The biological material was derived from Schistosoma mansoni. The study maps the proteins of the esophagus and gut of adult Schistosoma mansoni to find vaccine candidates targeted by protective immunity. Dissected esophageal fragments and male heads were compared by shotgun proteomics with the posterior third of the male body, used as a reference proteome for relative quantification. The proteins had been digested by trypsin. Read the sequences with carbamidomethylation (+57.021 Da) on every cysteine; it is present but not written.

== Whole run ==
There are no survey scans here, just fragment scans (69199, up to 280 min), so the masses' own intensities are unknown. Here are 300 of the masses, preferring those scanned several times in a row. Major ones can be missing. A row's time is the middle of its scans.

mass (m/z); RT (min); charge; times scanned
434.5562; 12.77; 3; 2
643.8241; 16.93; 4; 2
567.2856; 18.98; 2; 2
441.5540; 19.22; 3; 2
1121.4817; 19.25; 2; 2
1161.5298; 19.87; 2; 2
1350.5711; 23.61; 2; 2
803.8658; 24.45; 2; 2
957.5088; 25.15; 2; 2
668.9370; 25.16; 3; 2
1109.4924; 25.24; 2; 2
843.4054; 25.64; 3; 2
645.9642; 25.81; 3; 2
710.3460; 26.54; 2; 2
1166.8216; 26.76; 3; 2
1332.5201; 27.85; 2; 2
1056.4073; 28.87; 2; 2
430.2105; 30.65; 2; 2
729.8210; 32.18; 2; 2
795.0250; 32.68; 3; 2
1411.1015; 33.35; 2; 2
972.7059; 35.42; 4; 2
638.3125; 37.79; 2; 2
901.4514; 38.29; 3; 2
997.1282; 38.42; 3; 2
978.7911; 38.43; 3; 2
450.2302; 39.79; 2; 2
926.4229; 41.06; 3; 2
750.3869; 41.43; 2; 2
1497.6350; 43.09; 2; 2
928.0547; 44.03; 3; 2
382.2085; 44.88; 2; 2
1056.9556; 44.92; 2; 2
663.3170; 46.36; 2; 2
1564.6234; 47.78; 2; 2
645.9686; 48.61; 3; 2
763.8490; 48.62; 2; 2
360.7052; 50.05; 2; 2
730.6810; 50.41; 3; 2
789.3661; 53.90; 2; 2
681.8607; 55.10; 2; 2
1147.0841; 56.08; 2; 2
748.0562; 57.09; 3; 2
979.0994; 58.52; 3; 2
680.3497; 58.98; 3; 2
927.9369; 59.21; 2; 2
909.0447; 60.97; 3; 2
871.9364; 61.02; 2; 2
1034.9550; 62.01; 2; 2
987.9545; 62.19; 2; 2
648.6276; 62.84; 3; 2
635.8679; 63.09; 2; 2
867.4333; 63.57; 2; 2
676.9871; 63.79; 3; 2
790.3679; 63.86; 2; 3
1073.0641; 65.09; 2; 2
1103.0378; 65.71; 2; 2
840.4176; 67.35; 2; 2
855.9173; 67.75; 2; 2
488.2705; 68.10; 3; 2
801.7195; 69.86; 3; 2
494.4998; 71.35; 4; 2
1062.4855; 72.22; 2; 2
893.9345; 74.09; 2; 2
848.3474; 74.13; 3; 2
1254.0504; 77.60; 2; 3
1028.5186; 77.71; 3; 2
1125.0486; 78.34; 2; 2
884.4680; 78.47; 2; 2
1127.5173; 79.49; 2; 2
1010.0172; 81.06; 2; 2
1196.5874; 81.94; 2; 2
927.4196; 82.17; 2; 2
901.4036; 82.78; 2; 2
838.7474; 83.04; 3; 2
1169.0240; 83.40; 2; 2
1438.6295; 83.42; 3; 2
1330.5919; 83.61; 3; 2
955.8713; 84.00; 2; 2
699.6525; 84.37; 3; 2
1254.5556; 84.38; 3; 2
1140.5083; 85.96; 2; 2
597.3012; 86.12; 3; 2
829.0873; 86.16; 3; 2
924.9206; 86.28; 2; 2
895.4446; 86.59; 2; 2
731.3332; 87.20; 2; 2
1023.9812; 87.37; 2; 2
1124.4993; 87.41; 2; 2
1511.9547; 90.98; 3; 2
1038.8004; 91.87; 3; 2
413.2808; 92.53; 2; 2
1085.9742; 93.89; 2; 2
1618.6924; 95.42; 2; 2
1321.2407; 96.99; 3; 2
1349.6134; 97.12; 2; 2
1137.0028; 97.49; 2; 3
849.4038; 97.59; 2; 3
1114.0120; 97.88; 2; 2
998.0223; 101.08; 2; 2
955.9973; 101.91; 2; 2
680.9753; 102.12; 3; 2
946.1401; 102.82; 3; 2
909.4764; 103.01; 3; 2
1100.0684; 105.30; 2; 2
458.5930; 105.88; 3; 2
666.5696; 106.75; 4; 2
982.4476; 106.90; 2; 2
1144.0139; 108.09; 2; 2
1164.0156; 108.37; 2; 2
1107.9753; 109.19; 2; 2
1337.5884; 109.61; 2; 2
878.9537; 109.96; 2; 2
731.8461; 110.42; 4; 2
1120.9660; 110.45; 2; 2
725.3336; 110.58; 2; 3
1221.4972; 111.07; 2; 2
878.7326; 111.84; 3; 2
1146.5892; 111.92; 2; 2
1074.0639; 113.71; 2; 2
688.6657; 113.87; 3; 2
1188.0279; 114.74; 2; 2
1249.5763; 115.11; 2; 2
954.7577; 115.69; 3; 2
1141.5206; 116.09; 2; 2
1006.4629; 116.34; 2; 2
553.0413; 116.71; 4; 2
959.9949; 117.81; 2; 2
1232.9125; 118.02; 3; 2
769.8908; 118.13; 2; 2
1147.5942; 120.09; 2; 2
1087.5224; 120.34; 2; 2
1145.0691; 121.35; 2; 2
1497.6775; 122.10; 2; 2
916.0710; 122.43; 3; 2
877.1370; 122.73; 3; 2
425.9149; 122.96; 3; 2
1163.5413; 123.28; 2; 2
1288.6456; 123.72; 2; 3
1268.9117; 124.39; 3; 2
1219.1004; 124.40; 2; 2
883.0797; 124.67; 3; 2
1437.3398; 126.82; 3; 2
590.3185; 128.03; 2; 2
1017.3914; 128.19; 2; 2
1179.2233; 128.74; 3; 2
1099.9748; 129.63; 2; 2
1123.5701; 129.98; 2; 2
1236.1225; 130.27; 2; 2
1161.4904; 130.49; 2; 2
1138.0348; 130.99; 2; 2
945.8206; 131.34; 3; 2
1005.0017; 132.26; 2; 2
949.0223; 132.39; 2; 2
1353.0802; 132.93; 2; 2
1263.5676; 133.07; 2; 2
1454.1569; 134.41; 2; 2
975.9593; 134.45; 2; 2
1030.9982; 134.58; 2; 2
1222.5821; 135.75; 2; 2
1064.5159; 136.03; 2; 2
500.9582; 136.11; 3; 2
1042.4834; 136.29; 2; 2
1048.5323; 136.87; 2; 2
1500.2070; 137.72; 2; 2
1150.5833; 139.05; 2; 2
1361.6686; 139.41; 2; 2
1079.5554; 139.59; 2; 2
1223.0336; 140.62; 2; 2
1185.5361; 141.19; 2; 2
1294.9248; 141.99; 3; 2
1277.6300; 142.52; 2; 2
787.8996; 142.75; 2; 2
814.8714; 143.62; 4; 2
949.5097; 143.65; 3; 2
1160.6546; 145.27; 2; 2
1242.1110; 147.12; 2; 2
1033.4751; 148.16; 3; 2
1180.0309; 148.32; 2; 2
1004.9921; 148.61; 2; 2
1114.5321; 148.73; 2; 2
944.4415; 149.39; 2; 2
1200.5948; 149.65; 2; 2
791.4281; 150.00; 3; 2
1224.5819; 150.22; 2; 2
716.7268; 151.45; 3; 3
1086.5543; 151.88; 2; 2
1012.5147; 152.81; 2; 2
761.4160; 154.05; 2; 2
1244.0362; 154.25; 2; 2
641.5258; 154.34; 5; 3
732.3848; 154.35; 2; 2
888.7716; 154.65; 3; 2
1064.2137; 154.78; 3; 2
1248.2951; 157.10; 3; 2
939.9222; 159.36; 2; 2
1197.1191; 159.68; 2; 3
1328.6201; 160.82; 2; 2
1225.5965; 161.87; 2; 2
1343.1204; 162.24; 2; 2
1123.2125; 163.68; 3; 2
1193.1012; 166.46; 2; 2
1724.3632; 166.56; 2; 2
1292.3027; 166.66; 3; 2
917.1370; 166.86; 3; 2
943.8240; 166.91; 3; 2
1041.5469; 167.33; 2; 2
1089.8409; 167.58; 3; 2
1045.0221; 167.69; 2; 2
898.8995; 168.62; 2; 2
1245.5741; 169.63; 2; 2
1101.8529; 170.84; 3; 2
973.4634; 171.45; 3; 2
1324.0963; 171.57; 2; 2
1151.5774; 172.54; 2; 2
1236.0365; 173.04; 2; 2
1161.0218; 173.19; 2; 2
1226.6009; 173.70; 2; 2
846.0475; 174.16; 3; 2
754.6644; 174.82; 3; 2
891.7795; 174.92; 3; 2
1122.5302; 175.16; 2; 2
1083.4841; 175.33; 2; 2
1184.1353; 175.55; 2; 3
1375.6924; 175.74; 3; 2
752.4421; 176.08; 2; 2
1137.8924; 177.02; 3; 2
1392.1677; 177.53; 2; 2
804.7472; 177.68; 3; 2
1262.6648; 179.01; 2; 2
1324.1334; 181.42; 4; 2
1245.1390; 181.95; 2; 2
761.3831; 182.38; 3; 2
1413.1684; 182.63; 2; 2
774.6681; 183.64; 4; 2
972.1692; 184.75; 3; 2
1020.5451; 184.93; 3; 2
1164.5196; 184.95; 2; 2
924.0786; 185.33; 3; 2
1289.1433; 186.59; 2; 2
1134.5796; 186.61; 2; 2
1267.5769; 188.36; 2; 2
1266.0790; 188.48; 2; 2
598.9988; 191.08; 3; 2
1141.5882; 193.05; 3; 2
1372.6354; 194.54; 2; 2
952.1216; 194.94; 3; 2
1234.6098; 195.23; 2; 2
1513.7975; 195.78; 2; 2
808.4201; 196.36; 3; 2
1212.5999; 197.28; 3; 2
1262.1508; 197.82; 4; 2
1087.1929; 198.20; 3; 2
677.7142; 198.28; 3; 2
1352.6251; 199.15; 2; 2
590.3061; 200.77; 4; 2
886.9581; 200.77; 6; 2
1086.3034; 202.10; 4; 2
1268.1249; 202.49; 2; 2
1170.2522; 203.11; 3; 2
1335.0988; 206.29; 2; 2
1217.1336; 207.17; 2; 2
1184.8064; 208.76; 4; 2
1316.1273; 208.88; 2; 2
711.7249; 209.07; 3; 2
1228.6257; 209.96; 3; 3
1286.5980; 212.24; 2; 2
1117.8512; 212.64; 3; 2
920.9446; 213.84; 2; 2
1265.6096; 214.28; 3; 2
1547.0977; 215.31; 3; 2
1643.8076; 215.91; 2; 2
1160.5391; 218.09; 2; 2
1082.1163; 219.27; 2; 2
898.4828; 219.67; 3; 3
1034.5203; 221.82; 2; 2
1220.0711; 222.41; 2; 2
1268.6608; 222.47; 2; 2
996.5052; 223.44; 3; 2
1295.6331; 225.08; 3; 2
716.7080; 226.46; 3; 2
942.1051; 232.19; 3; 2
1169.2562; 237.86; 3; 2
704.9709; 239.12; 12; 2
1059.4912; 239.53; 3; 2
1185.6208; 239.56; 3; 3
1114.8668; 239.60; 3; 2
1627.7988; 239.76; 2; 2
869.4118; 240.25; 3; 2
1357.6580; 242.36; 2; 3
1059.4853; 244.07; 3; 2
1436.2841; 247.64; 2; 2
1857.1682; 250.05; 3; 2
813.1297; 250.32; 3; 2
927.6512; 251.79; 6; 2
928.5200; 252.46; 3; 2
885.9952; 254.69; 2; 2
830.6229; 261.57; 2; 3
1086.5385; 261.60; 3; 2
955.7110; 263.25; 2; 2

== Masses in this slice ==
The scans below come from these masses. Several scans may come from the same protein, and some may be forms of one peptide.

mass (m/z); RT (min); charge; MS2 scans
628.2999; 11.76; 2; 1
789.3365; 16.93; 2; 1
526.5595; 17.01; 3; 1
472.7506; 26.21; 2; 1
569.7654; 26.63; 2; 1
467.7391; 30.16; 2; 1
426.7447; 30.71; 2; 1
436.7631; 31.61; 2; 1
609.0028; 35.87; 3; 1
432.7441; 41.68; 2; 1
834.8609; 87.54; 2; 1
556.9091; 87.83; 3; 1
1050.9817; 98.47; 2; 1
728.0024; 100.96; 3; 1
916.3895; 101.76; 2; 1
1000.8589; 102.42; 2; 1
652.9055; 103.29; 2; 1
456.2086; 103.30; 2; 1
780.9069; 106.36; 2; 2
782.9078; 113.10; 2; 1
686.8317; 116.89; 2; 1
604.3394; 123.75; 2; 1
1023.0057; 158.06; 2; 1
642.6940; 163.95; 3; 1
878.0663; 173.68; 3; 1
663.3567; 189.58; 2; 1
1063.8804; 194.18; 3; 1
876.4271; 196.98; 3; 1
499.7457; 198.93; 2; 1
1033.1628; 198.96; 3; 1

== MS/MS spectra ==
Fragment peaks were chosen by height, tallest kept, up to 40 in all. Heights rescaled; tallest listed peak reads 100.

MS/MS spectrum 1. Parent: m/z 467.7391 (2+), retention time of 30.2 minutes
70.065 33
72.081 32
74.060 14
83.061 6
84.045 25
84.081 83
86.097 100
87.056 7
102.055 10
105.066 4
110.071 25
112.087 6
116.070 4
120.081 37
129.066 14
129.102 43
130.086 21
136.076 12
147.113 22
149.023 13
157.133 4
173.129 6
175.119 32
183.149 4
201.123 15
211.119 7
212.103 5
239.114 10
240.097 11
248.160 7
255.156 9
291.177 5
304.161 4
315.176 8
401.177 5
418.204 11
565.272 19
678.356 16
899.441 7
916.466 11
Putative peptide: QQLFNER
Estimated confidence: very strong, 99%
Source protein: Putative sperm nuclear basic protein PL-I isoform PLIb (A0A3Q0KTJ0)
Marked peaks: 84.045: E-H2O immonium; 86.097: L/I immonium; 87.056: N immonium; 102.055: E immonium; 112.087: R-NH3 immonium; 120.081: F immonium; 175.119: y1; 239.114: b2-H2O; 240.097: b2-NH3; 304.161: y2; 401.177: y3-NH3; 418.204: y3; 565.272: y4; 678.356: y5

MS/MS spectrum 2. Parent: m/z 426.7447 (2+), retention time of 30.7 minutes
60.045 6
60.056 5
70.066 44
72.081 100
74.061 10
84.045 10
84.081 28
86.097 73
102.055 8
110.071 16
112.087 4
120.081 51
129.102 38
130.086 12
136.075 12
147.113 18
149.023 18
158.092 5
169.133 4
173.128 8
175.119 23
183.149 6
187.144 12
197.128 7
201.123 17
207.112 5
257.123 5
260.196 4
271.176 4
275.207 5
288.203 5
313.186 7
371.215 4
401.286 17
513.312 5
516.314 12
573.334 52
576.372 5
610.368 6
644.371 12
Putative peptide: [Acetyl]-SFSTIKK
Estimated confidence: very strong, 98%
Source protein: Sh3-containing grb2-like protein 1 (Endophilin II) (A0A3Q0KKB5)
Marked peaks: 60.045: S immonium; 74.061: T immonium; 84.081: K-NH3 immonium; 86.097: L/I immonium; 102.055: a1; 120.081: F immonium; 129.102: y1-H2O; 130.086: y1-NH3; 147.113: y1; 275.207: y2; 576.372: y5

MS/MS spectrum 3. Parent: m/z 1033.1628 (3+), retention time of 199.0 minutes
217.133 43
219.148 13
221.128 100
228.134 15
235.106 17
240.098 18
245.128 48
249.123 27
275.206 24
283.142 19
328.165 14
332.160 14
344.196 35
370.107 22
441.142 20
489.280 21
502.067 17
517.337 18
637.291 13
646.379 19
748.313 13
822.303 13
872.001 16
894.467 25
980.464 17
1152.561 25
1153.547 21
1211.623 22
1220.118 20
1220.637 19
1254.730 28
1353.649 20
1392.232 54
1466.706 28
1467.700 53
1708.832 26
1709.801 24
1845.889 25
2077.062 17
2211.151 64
Putative peptide: TFEQDFSGNIIHLESQVEEEYISNLR
Estimated confidence: strong, 90%
Source protein: DNAj homolog subfamily B member, putative (A0A3Q0KM45)
Marked peaks: 221.128: a2; 249.123: b2; 489.280: y4; 894.467: y7; 1152.561: y9; 1466.706: y12; 1708.832: y14; 1845.889: y15

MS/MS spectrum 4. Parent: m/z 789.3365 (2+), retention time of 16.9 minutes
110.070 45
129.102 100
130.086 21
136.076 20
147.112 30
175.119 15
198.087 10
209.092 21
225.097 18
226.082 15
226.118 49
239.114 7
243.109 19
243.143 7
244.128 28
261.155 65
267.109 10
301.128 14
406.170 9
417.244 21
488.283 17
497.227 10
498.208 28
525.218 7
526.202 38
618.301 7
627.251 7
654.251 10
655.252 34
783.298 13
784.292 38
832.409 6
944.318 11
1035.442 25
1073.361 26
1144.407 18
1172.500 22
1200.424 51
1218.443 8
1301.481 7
Putative peptide: QNYHEECEAGVNK
Estimated confidence: very strong, 99%
Source protein: Ferritin-1 heavy chain (SCM-1, P25319)
Marked peaks: 110.070: H immonium; 129.102: y1-H2O; 130.086: y1-NH3; 136.076: Y immonium; 147.112: y1; 225.097: b2-H2O; 226.082: b2-NH3; 239.114: internal-HE-CO; 243.109: b2; 243.143: y2-H2O; 244.128: y2-NH3; 261.155: y2; 267.109: internal-HE; 301.128: internal-YH; 406.170: b3; 417.244: y4; 488.283: y5; 525.218: b4-H2O; 526.202: b4-NH3; 654.251: b5-H2O; 655.252: b5-NH3; 783.298: b6-H2O; 784.292: b6-NH3; 944.318: b7-NH3; 1035.442: y9; 1073.361: b8-NH3; 1144.407: b9-NH3; 1172.500: y10; 1200.424: b10-H2O; 1218.443: b10

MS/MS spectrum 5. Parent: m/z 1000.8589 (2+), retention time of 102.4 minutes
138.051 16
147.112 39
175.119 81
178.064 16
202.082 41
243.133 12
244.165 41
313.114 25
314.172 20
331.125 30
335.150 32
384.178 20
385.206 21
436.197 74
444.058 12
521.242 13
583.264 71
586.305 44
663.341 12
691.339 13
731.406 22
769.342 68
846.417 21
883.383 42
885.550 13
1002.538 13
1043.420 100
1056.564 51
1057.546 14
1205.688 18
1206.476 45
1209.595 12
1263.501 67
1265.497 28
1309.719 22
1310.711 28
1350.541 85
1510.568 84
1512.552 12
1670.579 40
Putative peptide: NSECCSGYCNWFTCR
Estimated confidence: very strong, 99%
Source protein: UPF0506 domain-containing protein (c18731_g1_i1, A0A146MG43)
Marked peaks: 175.119: y1; 202.082: b2; 313.114: b3-H2O; 331.125: b3; 335.150: y2; 436.197: y3; 583.264: y4; 769.342: y5; 883.383: y6; 1043.420: y7; 1206.476: y8; 1263.501: y9; 1350.541: y10; 1510.568: y11; 1670.579: y12

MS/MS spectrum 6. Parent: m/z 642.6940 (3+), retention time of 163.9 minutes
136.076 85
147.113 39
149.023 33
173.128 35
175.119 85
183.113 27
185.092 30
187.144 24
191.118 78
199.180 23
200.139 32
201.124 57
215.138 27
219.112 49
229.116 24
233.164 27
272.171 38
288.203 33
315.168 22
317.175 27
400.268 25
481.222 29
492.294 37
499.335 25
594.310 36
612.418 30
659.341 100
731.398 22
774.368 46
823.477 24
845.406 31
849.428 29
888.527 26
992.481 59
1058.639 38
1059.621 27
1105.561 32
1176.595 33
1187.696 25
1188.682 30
Putative peptide: LDPSVNIEGLEFLVKPR
Estimated confidence: very strong, 99%
Source protein: DNAj homolog subfamily B member, putative (A0A3Q0KM45)
Marked peaks: 175.119: y1; 201.124: a2; 229.116: b2; 272.171: y2; 400.268: y3; 499.335: y4; 612.418: y5; 888.527: y7; 1058.639: y9

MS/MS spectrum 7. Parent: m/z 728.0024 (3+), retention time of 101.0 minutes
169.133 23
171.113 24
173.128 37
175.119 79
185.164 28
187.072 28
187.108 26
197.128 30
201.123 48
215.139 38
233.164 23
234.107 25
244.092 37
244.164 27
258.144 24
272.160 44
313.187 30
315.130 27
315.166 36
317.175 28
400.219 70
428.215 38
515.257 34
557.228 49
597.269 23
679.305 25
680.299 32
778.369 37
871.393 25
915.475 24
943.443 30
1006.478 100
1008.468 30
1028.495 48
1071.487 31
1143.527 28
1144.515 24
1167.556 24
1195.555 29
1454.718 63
Putative peptide: VGN[Deamidated]GLGEYTFDKETLHGESQ
Estimated confidence: weak, 60%
Source protein: Ferritin-1 heavy chain (SCM-1, P25319), if the peptide is right
Marked peaks: 234.107: y2; 557.228: y5; 1028.495: y9; 1143.527: y10

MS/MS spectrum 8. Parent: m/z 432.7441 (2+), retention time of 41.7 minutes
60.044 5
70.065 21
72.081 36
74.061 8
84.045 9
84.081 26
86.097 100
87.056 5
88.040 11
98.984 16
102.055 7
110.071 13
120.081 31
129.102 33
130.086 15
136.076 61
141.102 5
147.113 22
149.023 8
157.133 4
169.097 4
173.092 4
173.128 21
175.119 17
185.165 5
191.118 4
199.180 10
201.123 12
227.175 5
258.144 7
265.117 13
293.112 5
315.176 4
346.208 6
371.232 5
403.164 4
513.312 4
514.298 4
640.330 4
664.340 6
Putative peptide: YELLAQK
Estimated confidence: strong, 85%
Source protein: Putative high mobility group B2 protein (hmgb2, Q1JPR1)
Marked peaks: 84.045: E-H2O immonium; 84.081: K-NH3 immonium; 86.097: L/I immonium; 102.055: E immonium; 129.102: y1-H2O; 130.086: y1-NH3; 136.076: Y immonium; 147.113: y1; 258.144: y2-NH3; 265.117: a2; 293.112: b2; 346.208: y3

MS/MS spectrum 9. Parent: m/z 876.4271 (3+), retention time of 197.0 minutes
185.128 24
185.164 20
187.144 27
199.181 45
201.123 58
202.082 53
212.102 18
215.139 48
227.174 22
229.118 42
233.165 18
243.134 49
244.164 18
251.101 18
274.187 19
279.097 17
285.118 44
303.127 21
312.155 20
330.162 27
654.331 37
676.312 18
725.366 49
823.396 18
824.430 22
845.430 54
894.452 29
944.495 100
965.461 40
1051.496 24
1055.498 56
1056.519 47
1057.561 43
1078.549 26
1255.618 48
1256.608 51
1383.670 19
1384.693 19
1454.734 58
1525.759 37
Putative peptide: SNTLDESLELAAQSICAVAHEVNR
Estimated confidence: strong, 90%
Source protein: Abl-binding protein-related (A0A3Q0KIR9)
Marked peaks: 202.082: b2; 285.118: b3-H2O; 303.127: b3; 312.155: internal-TLD-H2O; 330.162: internal-TLD; 654.331: y5; 725.366: y6; 824.430: y7; 1055.498: y9; 1255.618: y11; 1383.670: y12; 1454.734: y13; 1525.759: y14

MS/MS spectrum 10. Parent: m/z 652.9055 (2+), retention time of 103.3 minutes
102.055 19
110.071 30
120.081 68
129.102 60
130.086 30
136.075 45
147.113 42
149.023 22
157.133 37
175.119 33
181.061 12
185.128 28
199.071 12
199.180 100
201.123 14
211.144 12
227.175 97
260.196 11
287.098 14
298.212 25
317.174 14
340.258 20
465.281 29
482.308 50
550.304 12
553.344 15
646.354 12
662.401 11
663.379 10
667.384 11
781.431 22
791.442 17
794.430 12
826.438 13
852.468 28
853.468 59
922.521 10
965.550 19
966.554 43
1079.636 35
Putative peptide: LIIIANNAPPLR
Estimated confidence: very strong, 99%
Source protein: Large ribosomal subunit protein eL30 (G4VQR9)
Marked peaks: 175.119: y1; 199.180: a2; 227.175: b2; 298.212: internal-IIA; 340.258: b3; 465.281: y4-NH3; 482.308: y4; 553.344: y5; 667.384: y6; 781.431: y7; 852.468: y8; 965.550: y9

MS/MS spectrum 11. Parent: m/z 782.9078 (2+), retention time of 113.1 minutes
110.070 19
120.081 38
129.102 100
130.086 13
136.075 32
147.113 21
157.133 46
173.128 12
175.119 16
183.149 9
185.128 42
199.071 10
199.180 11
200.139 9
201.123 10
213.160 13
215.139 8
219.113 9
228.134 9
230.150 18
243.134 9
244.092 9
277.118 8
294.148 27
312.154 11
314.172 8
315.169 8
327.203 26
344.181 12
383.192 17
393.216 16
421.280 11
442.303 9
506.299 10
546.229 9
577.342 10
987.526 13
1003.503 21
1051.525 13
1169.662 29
Putative peptide: ALESINSCLALVM[Oxidation]K
Estimated confidence: very strong, 99%
Source protein: Large ribosomal subunit protein eL30 (G4VQR9)
Marked peaks: 129.102: y1-H2O; 130.086: y1-NH3; 147.113: y1; 157.133: a2; 185.128: b2; 230.150: y2-CH4SO; 277.118: y2-NH3; 294.148: y2; 314.172: b3; 383.192: b4-H2O; 393.216: y3; 442.303: y4-CH4SO; 506.299: y4; 577.342: y5; 987.526: y9-CH4SO; 1051.525: y9

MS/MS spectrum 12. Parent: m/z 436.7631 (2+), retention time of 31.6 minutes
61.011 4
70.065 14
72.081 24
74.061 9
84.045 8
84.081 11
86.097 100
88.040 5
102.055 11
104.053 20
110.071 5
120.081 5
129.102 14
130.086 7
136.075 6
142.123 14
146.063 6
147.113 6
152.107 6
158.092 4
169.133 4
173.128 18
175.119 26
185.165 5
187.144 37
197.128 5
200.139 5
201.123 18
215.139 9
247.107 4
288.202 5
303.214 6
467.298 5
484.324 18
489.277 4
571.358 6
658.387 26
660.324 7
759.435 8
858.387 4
Putative peptide: LTSSPLVR
Estimated confidence: very strong, 99%
Source protein: Aquaporin-9 (A0A5K4F7U6)
Marked peaks: 70.065: P immonium; 72.081: V immonium; 74.061: T immonium; 86.097: L/I immonium; 158.092: y1-NH3; 175.119: y1; 187.144: a2; 197.128: b2-H2O; 215.139: b2; 467.298: y4-NH3; 484.324: y4; 571.358: y5; 658.387: y6; 759.435: y7

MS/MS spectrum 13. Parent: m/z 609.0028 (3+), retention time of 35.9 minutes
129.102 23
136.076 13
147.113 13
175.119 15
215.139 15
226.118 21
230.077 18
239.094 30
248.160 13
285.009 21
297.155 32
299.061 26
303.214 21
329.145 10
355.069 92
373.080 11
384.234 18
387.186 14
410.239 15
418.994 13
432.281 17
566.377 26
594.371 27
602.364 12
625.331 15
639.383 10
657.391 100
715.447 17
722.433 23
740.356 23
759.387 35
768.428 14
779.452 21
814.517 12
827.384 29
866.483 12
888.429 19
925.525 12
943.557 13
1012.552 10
Putative peptide: INRPIQGSSSQPQALTK
Estimated confidence: very strong, 99%
Source protein: Putative sperm nuclear basic protein PL-I isoform PLIb (A0A3Q0KTJ0)
Marked peaks: 129.102: y1-H2O; 147.113: y1; 248.160: y2; 297.155: internal-PQA; 384.234: b3; 410.239: internal-PQAL; 432.281: y4; 566.377: a5; 594.371: b5; 639.383: y6-H2O; 657.391: y6; 722.433: b6; 768.428: y7-NH3; 779.452: b7; 866.483: b8

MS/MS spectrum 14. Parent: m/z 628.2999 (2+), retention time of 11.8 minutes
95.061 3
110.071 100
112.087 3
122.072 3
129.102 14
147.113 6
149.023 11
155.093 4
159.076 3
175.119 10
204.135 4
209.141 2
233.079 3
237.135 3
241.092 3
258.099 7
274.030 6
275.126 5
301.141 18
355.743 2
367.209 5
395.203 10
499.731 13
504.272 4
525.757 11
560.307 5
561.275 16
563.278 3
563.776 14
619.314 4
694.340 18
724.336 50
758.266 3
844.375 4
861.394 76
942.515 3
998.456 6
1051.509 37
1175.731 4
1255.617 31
Putative peptide: TGVHHYNGTNR
Estimated confidence: very strong, 99%
Source protein: Large ribosomal subunit protein eL30 (G4VQR9)
Marked peaks: 110.071: H immonium; 112.087: R-NH3 immonium; 159.076: b2; 175.119: y1; 209.141: internal-VH-CO; 237.135: internal-VH; 275.126: internal-HH; 367.209: a4; 395.203: b4; 499.731: y8++; 561.275: y5; 724.336: y6; 844.375: y7-NH3; 861.394: y7; 998.456: y8

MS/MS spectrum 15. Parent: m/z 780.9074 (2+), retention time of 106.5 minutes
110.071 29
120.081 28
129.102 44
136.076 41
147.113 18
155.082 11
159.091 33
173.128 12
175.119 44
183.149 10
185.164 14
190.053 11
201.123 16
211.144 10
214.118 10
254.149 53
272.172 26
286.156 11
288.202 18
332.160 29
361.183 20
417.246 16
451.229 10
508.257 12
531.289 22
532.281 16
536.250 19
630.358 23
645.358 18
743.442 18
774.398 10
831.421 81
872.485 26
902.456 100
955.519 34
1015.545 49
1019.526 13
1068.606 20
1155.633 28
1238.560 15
Putative peptide: VNQSLM[Oxidation]ELVAVGER
Estimated confidence: very strong, 99%
Source protein: Ferritin-1 heavy chain (SCM-1, P25319)
Marked peaks: 175.119: y1; 214.118: b2; 361.183: y3; 531.289: y5; 630.358: y6; 743.442: y7; 872.485: y8; 955.519: y9-CH4SO; 1019.526: y9; 1068.606: y10-CH4SO; 1155.633: y11-CH4SO

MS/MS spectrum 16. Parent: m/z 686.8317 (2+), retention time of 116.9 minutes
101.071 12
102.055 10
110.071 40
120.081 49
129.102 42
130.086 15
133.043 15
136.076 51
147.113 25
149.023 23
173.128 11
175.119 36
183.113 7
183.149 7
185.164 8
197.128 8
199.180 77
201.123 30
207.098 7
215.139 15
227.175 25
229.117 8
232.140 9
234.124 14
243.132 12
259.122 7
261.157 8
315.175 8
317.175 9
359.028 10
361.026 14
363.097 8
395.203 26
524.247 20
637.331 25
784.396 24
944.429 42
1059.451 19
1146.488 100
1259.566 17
Putative peptide: ILSDCFLEYGR
Estimated confidence: very strong, 99%
Source protein: Sh3-containing grb2-like protein 1 (Endophilin II) (A0A3Q0KKB5)
Marked peaks: 102.055: E immonium; 120.081: F immonium; 133.043: C(cam) immonium; 136.076: Y immonium; 173.128: internal-LS-CO; 175.119: y1; 183.113: internal-LS-H2O; 199.180: a2; 201.123: internal-LS; 215.139: internal-LE-CO; 227.175: b2; 232.140: y2; 243.132: internal-LE; 261.157: internal-FL; 363.097: internal-SDC; 395.203: y3; 524.247: y4; 637.331: y5; 784.396: y6; 944.429: y7; 1059.451: y8; 1146.488: y9; 1259.566: y10

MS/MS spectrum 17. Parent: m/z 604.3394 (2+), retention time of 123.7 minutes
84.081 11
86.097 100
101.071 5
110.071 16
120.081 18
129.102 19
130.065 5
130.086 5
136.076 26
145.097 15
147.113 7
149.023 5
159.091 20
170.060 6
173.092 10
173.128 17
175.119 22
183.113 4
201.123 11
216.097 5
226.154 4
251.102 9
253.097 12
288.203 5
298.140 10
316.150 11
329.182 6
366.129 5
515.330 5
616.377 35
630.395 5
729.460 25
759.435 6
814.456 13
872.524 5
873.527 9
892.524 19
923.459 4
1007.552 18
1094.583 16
Putative peptide: LSDYITNLIR
Estimated confidence: very strong, 99%
Source protein: Ferritin-1 heavy chain (SCM-1, P25319)
Marked peaks: 86.097: L/I immonium; 136.076: Y immonium; 173.128: a2; 175.119: y1; 183.113: b2-H2O; 201.123: b2; 216.097: internal-TN; 288.203: y2; 298.140: b3-H2O; 316.150: b3; 329.182: internal-ITN; 366.129: internal-SDY; 515.330: y4; 616.377: y5; 729.460: y6; 892.524: y7; 1007.552: y8; 1094.583: y9

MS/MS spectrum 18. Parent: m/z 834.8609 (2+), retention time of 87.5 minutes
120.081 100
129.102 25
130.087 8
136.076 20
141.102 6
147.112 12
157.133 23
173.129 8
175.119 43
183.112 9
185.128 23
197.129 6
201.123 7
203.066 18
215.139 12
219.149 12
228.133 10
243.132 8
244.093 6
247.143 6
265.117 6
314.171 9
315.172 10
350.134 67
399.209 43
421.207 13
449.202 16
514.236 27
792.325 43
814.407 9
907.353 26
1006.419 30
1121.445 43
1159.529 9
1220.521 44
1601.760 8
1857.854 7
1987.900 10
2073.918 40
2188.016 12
Putative peptide: SDFVVDVDYDDSHR
Estimated confidence: very strong, 99%
Source protein: Aquaporin-9 (A0A5K4F7U6)
Marked peaks: 120.081: F immonium; 136.076: Y immonium; 175.119: y1; 203.066: b2; 219.149: internal-FV-CO; 247.143: internal-FV; 314.171: internal-VVD; 350.134: b3; 399.209: y3; 421.207: a4; 449.202: b4; 514.236: y4; 792.325: y6; 907.353: y7; 1006.419: y8; 1121.445: y9; 1220.521: y10

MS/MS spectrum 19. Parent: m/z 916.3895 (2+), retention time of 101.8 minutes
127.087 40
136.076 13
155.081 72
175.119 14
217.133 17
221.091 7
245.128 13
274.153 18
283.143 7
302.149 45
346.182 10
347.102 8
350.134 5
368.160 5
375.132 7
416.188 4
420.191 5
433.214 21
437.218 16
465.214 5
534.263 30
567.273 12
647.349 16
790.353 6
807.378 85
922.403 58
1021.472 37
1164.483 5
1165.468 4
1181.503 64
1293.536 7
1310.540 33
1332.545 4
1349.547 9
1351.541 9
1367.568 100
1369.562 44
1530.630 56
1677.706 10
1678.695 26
Putative peptide: GPFYGECVDCLTSGNR
Estimated confidence: very strong, 99%
Source protein: UPF0506 domain-containing protein (c18731_g1_i1, A0A146MG43)
Marked peaks: 127.087: a2; 136.076: Y immonium; 155.081: b2; 175.119: y1; 217.133: internal-PF-CO; 221.091: internal-YG; 245.128: internal-PF; 274.153: a3; 302.149: b3; 346.182: y3; 347.102: internal-GEC; 350.134: internal-YGE; 368.160: internal-FYG; 375.132: internal-CVD; 416.188: y4-NH3; 433.214: y4; 437.218: a4; 465.214: b4; 534.263: y5; 647.349: y6; 790.353: y7-NH3; 807.378: y7; 922.403: y8; 1021.472: y9; 1164.483: y10-NH3; 1181.503: y10; 1310.540: y11; 1349.547: y12-H2O; 1367.568: y12; 1530.630: y13; 1677.706: y14

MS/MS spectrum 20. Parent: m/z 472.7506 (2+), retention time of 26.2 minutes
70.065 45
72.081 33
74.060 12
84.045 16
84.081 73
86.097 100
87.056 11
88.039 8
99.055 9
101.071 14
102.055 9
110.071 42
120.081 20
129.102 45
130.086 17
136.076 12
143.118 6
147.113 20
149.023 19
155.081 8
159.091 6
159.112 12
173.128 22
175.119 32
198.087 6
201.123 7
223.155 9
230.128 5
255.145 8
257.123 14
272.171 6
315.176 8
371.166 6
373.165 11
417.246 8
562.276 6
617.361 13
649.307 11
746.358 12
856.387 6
Putative peptide: AWANAAVNK
Estimated confidence: weak, 60%
Source protein: Sh3-containing grb2-like protein 1 (Endophilin II) (A0A3Q0KKB5), if the peptide is right
Marked peaks: 72.081: V immonium; 84.081: K-NH3 immonium; 87.056: N immonium; 129.102: y1-H2O; 130.086: y1-NH3; 147.113: y1; 159.091: W immonium; 230.128: a2

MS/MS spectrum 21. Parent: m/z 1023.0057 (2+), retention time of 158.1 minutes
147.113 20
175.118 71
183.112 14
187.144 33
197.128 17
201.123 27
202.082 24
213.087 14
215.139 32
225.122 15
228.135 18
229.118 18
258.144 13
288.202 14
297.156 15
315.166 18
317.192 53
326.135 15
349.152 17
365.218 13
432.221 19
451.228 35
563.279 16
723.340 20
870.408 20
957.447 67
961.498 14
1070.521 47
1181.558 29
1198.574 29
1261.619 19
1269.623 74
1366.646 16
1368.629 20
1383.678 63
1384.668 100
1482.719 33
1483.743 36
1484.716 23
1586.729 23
Putative peptide: TLSNFVNAQLSFYQDAAR
Estimated confidence: very strong, 99%
Source protein: Sh3-containing grb2-like protein 1 (Endophilin II) (A0A3Q0KKB5)
Marked peaks: 175.118: y1; 183.112: internal-LS-H2O; 187.144: a2; 197.128: b2-H2O; 201.123: internal-LS; 202.082: internal-SN; 215.139: b2; 297.156: internal-LSN-H2O; 315.166: internal-LSN; 317.192: y3; 349.152: internal-SNF; 432.221: y4; 563.279: b5; 723.340: y6; 870.408: y7; 957.447: y8; 1070.521: y9; 1181.558: y10-NH3; 1198.574: y10; 1269.623: y11; 1366.646: y12-NH3; 1383.678: y12; 1482.719: y13

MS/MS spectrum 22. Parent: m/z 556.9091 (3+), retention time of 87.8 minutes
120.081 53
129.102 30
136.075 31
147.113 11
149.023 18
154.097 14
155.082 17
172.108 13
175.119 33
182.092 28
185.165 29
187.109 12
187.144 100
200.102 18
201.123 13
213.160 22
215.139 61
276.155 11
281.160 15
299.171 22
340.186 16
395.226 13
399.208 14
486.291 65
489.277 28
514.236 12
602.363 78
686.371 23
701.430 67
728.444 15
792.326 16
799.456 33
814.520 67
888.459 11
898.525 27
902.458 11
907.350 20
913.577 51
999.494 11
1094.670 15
Same neutral mass as scan 18, in a different charge state and at about the same time. The peaks in common include scan 18's y1, y3, y4, y6 and y7.
Putative peptide: SDFVVDVDYDDSHR
Estimated confidence: strong, 90%
Source protein: Aquaporin-9 (A0A5K4F7U6)
Marked peaks: 120.081: F immonium; 136.075: Y immonium; 175.119: y1; 399.208: y3; 514.236: y4; 792.326: y6; 907.350: y7
Another precursor seems to contribute: QAVLVLINSR, 2+, precursor 556.84. Ions: 200.102: b2; 299.171: b3; 489.277: y4; 602.363: y5; 701.430: y6; 913.577: y8

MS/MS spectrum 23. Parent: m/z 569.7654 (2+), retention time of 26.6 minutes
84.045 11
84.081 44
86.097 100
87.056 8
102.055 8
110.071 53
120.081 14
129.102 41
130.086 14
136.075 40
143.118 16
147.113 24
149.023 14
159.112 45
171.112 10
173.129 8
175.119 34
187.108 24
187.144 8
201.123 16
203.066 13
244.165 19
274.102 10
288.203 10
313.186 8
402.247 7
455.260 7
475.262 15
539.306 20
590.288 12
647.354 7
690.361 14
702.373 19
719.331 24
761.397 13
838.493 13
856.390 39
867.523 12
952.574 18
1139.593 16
Putative peptide: SDAYYHNLR
Estimated confidence: very strong, 99%
Source protein: Putative zyxin/trip6 (G4VQS1)
Marked peaks: 86.097: L/I immonium; 87.056: N immonium; 110.071: H immonium; 136.075: Y immonium; 175.119: y1; 203.066: b2; 274.102: b3; 288.203: y2; 402.247: y3; 539.306: y4; 702.373: y5

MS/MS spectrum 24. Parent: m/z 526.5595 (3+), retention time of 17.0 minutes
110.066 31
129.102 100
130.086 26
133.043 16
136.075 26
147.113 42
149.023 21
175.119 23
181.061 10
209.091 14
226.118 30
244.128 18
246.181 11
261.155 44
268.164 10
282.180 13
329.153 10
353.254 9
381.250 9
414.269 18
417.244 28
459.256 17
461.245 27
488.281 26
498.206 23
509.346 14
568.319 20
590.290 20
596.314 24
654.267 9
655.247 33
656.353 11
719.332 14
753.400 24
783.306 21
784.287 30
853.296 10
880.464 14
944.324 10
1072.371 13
Same neutral mass as scan 4, at another charge and at about the same time. Recurring here: that scan's y1, y2, y4 and y5.
Putative peptide: QNYHEECEAGVNK
Estimated confidence: strong, 90%
Source protein: Ferritin-1 heavy chain (SCM-1, P25319)
Marked peaks: 129.102: y1-H2O; 130.086: y1-NH3; 133.043: C(cam) immonium; 136.075: Y immonium; 147.113: y1; 244.128: y2-NH3; 261.155: y2; 417.244: y4; 488.281: y5; 654.267: b5-H2O; 655.247: b5-NH3; 783.306: b6-H2O; 784.287: b6-NH3; 944.324: b7-NH3; 1072.371: b8-H2O

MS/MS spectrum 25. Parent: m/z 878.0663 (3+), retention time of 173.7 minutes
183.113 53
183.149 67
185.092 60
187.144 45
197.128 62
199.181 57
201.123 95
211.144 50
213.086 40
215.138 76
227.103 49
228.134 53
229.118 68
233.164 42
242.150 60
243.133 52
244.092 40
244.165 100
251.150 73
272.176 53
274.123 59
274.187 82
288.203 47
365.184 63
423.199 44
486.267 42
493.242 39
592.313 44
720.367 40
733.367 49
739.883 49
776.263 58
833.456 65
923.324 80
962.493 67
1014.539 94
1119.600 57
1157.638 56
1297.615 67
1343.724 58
Putative peptide: DTHFCDFINNEYLEIQVQSMK with an M+1 precursor
Estimated confidence: moderate, 75%
Other contenders: DTHFCDFINN[Deamidated]EYLEIQVQSMK (very weak, 10%); DTHFCDFIN[Deamidated]NEYLEIQVQSMK (very weak, 5%)
Deamidation and a 13C precursor both add about 1 Da.
Source protein: Ferritin-1 heavy chain (SCM-1, P25319)
Marked peaks for the leading candidate: 365.184: y3; 493.242: y4; 592.313: y5; 720.367: y6; 776.263: b6; 833.456: y7; 923.324: b7; 962.493: y8

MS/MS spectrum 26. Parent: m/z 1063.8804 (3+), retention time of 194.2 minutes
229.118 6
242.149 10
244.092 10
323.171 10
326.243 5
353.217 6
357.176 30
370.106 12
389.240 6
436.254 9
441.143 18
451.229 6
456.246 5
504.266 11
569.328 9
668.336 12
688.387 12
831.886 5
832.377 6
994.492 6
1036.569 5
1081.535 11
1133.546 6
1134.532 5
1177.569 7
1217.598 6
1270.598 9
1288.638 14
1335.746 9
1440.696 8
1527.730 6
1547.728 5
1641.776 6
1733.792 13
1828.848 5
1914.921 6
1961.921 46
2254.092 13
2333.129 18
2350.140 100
Putative peptide: IVLQDISAPPQLSWNSGLHAMQDALDLEK
Estimated confidence: strong, 90%
Source protein: Ferritin-1 heavy chain (SCM-1, P25319)
Marked peaks: 229.118: internal-DI; 242.149: internal-LQ; 244.092: internal-QD; 323.171: internal-PPQ; 326.243: b3; 357.176: internal-LQD; 389.240: y3; 436.254: internal-PPQL; 456.246: internal-VLQD; 504.266: y4; 569.328: b5; 688.387: y6; 1133.546: y10; 1270.598: y11; 1440.696: y13; 1527.730: y14; 1641.776: y15; 1914.921: y17; 2333.129: y21-NH3; 2350.140: y21

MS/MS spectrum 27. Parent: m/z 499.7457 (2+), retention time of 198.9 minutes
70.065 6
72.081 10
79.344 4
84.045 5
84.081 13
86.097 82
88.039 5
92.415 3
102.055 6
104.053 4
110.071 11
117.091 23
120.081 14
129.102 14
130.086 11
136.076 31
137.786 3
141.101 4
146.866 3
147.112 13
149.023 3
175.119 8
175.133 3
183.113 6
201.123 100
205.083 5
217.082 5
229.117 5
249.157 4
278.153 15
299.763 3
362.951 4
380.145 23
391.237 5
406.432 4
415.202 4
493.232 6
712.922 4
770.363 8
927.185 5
Putative peptide: not identified

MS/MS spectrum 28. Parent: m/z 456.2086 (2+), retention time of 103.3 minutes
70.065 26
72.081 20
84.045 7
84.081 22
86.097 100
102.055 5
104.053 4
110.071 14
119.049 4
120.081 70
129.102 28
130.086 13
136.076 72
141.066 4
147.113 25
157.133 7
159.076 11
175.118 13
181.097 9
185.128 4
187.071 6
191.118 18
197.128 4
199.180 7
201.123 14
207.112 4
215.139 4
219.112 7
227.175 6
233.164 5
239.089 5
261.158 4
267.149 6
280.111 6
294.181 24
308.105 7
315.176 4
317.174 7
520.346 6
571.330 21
Putative peptide: unassigned

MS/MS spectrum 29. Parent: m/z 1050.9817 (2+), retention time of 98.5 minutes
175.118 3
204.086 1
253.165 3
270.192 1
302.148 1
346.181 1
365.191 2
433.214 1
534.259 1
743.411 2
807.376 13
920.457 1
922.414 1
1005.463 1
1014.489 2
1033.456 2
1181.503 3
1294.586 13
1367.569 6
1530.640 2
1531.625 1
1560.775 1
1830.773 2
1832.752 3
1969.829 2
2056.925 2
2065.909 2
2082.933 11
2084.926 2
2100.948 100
Relative to scan 19, this peptide measures about 269.18 Da heavier. Recurring here: scan 19's y3, y4, y5, y7, y8, y10, y12 and y13.
Putative peptide: LRGPFYGECVDCLTSGNR
Estimated confidence: very strong, 99%
Source protein: UPF0506 domain-containing protein (c18731_g1_i1, A0A146MG43)
Marked peaks: 175.118: y1; 253.165: b2-NH3; 270.192: b2; 302.148: internal-GPF; 346.181: y3; 433.214: y4; 534.259: y5; 807.376: y7; 920.457: b8; 922.414: y8; 1181.503: y10; 1294.586: b11; 1367.569: y12; 1530.640: y13; 2100.948: precursor

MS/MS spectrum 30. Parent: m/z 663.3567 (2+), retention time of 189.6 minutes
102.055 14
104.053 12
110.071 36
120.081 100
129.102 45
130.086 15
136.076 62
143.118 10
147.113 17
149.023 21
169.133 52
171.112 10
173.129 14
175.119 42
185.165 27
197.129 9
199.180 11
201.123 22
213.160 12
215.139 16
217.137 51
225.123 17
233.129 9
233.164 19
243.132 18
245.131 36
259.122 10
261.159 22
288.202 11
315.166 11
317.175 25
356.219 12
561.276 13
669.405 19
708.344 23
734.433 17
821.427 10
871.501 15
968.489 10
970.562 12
Putative peptide: LMIFIFGWGNK
Estimated confidence: very strong, 99%
Source protein: Aquaporin-9 (A0A5K4F7U6)
Marked peaks: 104.053: M immonium; 120.081: F immonium; 129.102: y1-H2O; 130.086: y1-NH3; 147.113: y1; 217.137: a2; 245.131: b2; 561.276: y5; 708.344: y6; 821.427: y7; 968.489: y8

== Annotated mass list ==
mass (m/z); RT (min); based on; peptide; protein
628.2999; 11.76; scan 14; TGVHHYNGTNR; Large ribosomal subunit protein eL30 (G4VQR9)
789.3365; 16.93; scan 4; QNYHEECEAGVNK; SCM-1
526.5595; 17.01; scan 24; QNYHEECEAGVNK; SCM-1
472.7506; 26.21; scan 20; AWANAAVNK (uncertain); Sh3-containing grb2-like protein 1 (Endophilin II) (A0A3Q0KKB5), if the peptide is right
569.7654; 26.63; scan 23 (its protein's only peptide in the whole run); SDAYYHNLR; Putative zyxin/trip6 (G4VQS1) (rests on one peptide)
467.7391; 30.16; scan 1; QQLFNER; Putative sperm nuclear basic protein PL-I isoform PLIb (A0A3Q0KTJ0)
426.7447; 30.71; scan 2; [Acetyl]-SFSTIKK; Sh3-containing grb2-like protein 1 (Endophilin II) (A0A3Q0KKB5)
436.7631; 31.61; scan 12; LTSSPLVR; Aquaporin-9 (A0A5K4F7U6)
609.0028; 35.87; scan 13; INRPIQGSSSQPQALTK; Putative sperm nuclear basic protein PL-I isoform PLIb (A0A3Q0KTJ0)
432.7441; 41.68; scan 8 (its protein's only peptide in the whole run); YELLAQK; hmgb2 (rests on one peptide)
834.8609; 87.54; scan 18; SDFVVDVDYDDSHR; Aquaporin-9 (A0A5K4F7U6)
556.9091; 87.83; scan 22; SDFVVDVDYDDSHR; Aquaporin-9 (A0A5K4F7U6)
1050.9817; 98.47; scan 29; LRGPFYGECVDCLTSGNR; UPF0506 domain-containing protein (A0A146MG43)
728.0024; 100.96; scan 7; VGN[Deamidated]GLGEYTFDKETLHGESQ (uncertain); SCM-1, if the peptide is right
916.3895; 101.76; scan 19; GPFYGECVDCLTSGNR; UPF0506 domain-containing protein (A0A146MG43)
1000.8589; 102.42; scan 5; NSECCSGYCNWFTCR; UPF0506 domain-containing protein (A0A146MG43)
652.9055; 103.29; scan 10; LIIIANNAPPLR; Large ribosomal subunit protein eL30 (G4VQR9)
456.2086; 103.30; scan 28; no label; -
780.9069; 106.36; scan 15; VNQSLM[Oxidation]ELVAVGER; SCM-1
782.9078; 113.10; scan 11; ALESINSCLALVM[Oxidation]K; Large ribosomal subunit protein eL30 (G4VQR9)
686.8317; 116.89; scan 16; ILSDCFLEYGR; Sh3-containing grb2-like protein 1 (Endophilin II) (A0A3Q0KKB5)
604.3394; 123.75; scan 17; LSDYITNLIR; SCM-1
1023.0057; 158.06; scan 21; TLSNFVNAQLSFYQDAAR; Sh3-containing grb2-like protein 1 (Endophilin II) (A0A3Q0KKB5)
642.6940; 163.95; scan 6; LDPSVNIEGLEFLVKPR; DNAj homolog subfamily B member, putative (A0A3Q0KM45)
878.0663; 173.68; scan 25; DTHFCDFINNEYLEIQVQSMK with an M+1 precursor (uncertain); SCM-1
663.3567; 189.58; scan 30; LMIFIFGWGNK; Aquaporin-9 (A0A5K4F7U6)
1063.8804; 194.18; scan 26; IVLQDISAPPQLSWNSGLHAMQDALDLEK; SCM-1
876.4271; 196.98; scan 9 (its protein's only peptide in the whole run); SNTLDESLELAAQSICAVAHEVNR; Abl-binding protein-related (A0A3Q0KIR9) (rests on one peptide)
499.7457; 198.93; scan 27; no label; -
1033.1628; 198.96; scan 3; TFEQDFSGNIIHLESQVEEEYISNLR; DNAj homolog subfamily B member, putative (A0A3Q0KM45)

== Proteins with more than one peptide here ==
- Scans 1 and 13: 2 peptides of Putative sperm nuclear basic protein PL-I isoform PLIb (A0A3Q0KTJ0). These scans cover residues 72-88 and 138-144 of its 322 residues.
- Scans 2, 16 and 21: 3 peptides of Sh3-containing grb2-like protein 1 (Endophilin II) (A0A3Q0KKB5). These scans cover residues 2-8, 92-102 and 217-234 of its 353 residues. Scan 20 may belong here too.
- Scans 3 and 6: 2 peptides of DNAj homolog subfamily B member, putative (A0A3Q0KM45). These scans cover residues 37-53 and 277-302 of its 348 residues.
- Scans 4, 15, 17, 24, 25 and 26: 5 peptides of Ferritin-1 heavy chain (SCM-1, P25319). These scans cover residues 6-18, 76-104, 106-119, 122-142 and 144-153 of its 173 residues. Scan 7 may belong here too.
- Scans 5, 19 and 29: 3 peptides of UPF0506 domain-containing protein (c18731_g1_i1, A0A146MG43). These scans cover residues 48-65 and 69-83 of its 85 residues.
- Scans 10, 11 and 14: 3 peptides of Large ribosomal subunit protein eL30 (G4VQR9). These scans cover residues 16-29, 51-62 and 75-85 of its 121 residues.
- Scans 12, 18, 22 and 30: 3 peptides of Aquaporin-9 (A0A5K4F7U6). These scans cover residues 21-28, 231-241 and 280-293 of its 304 residues.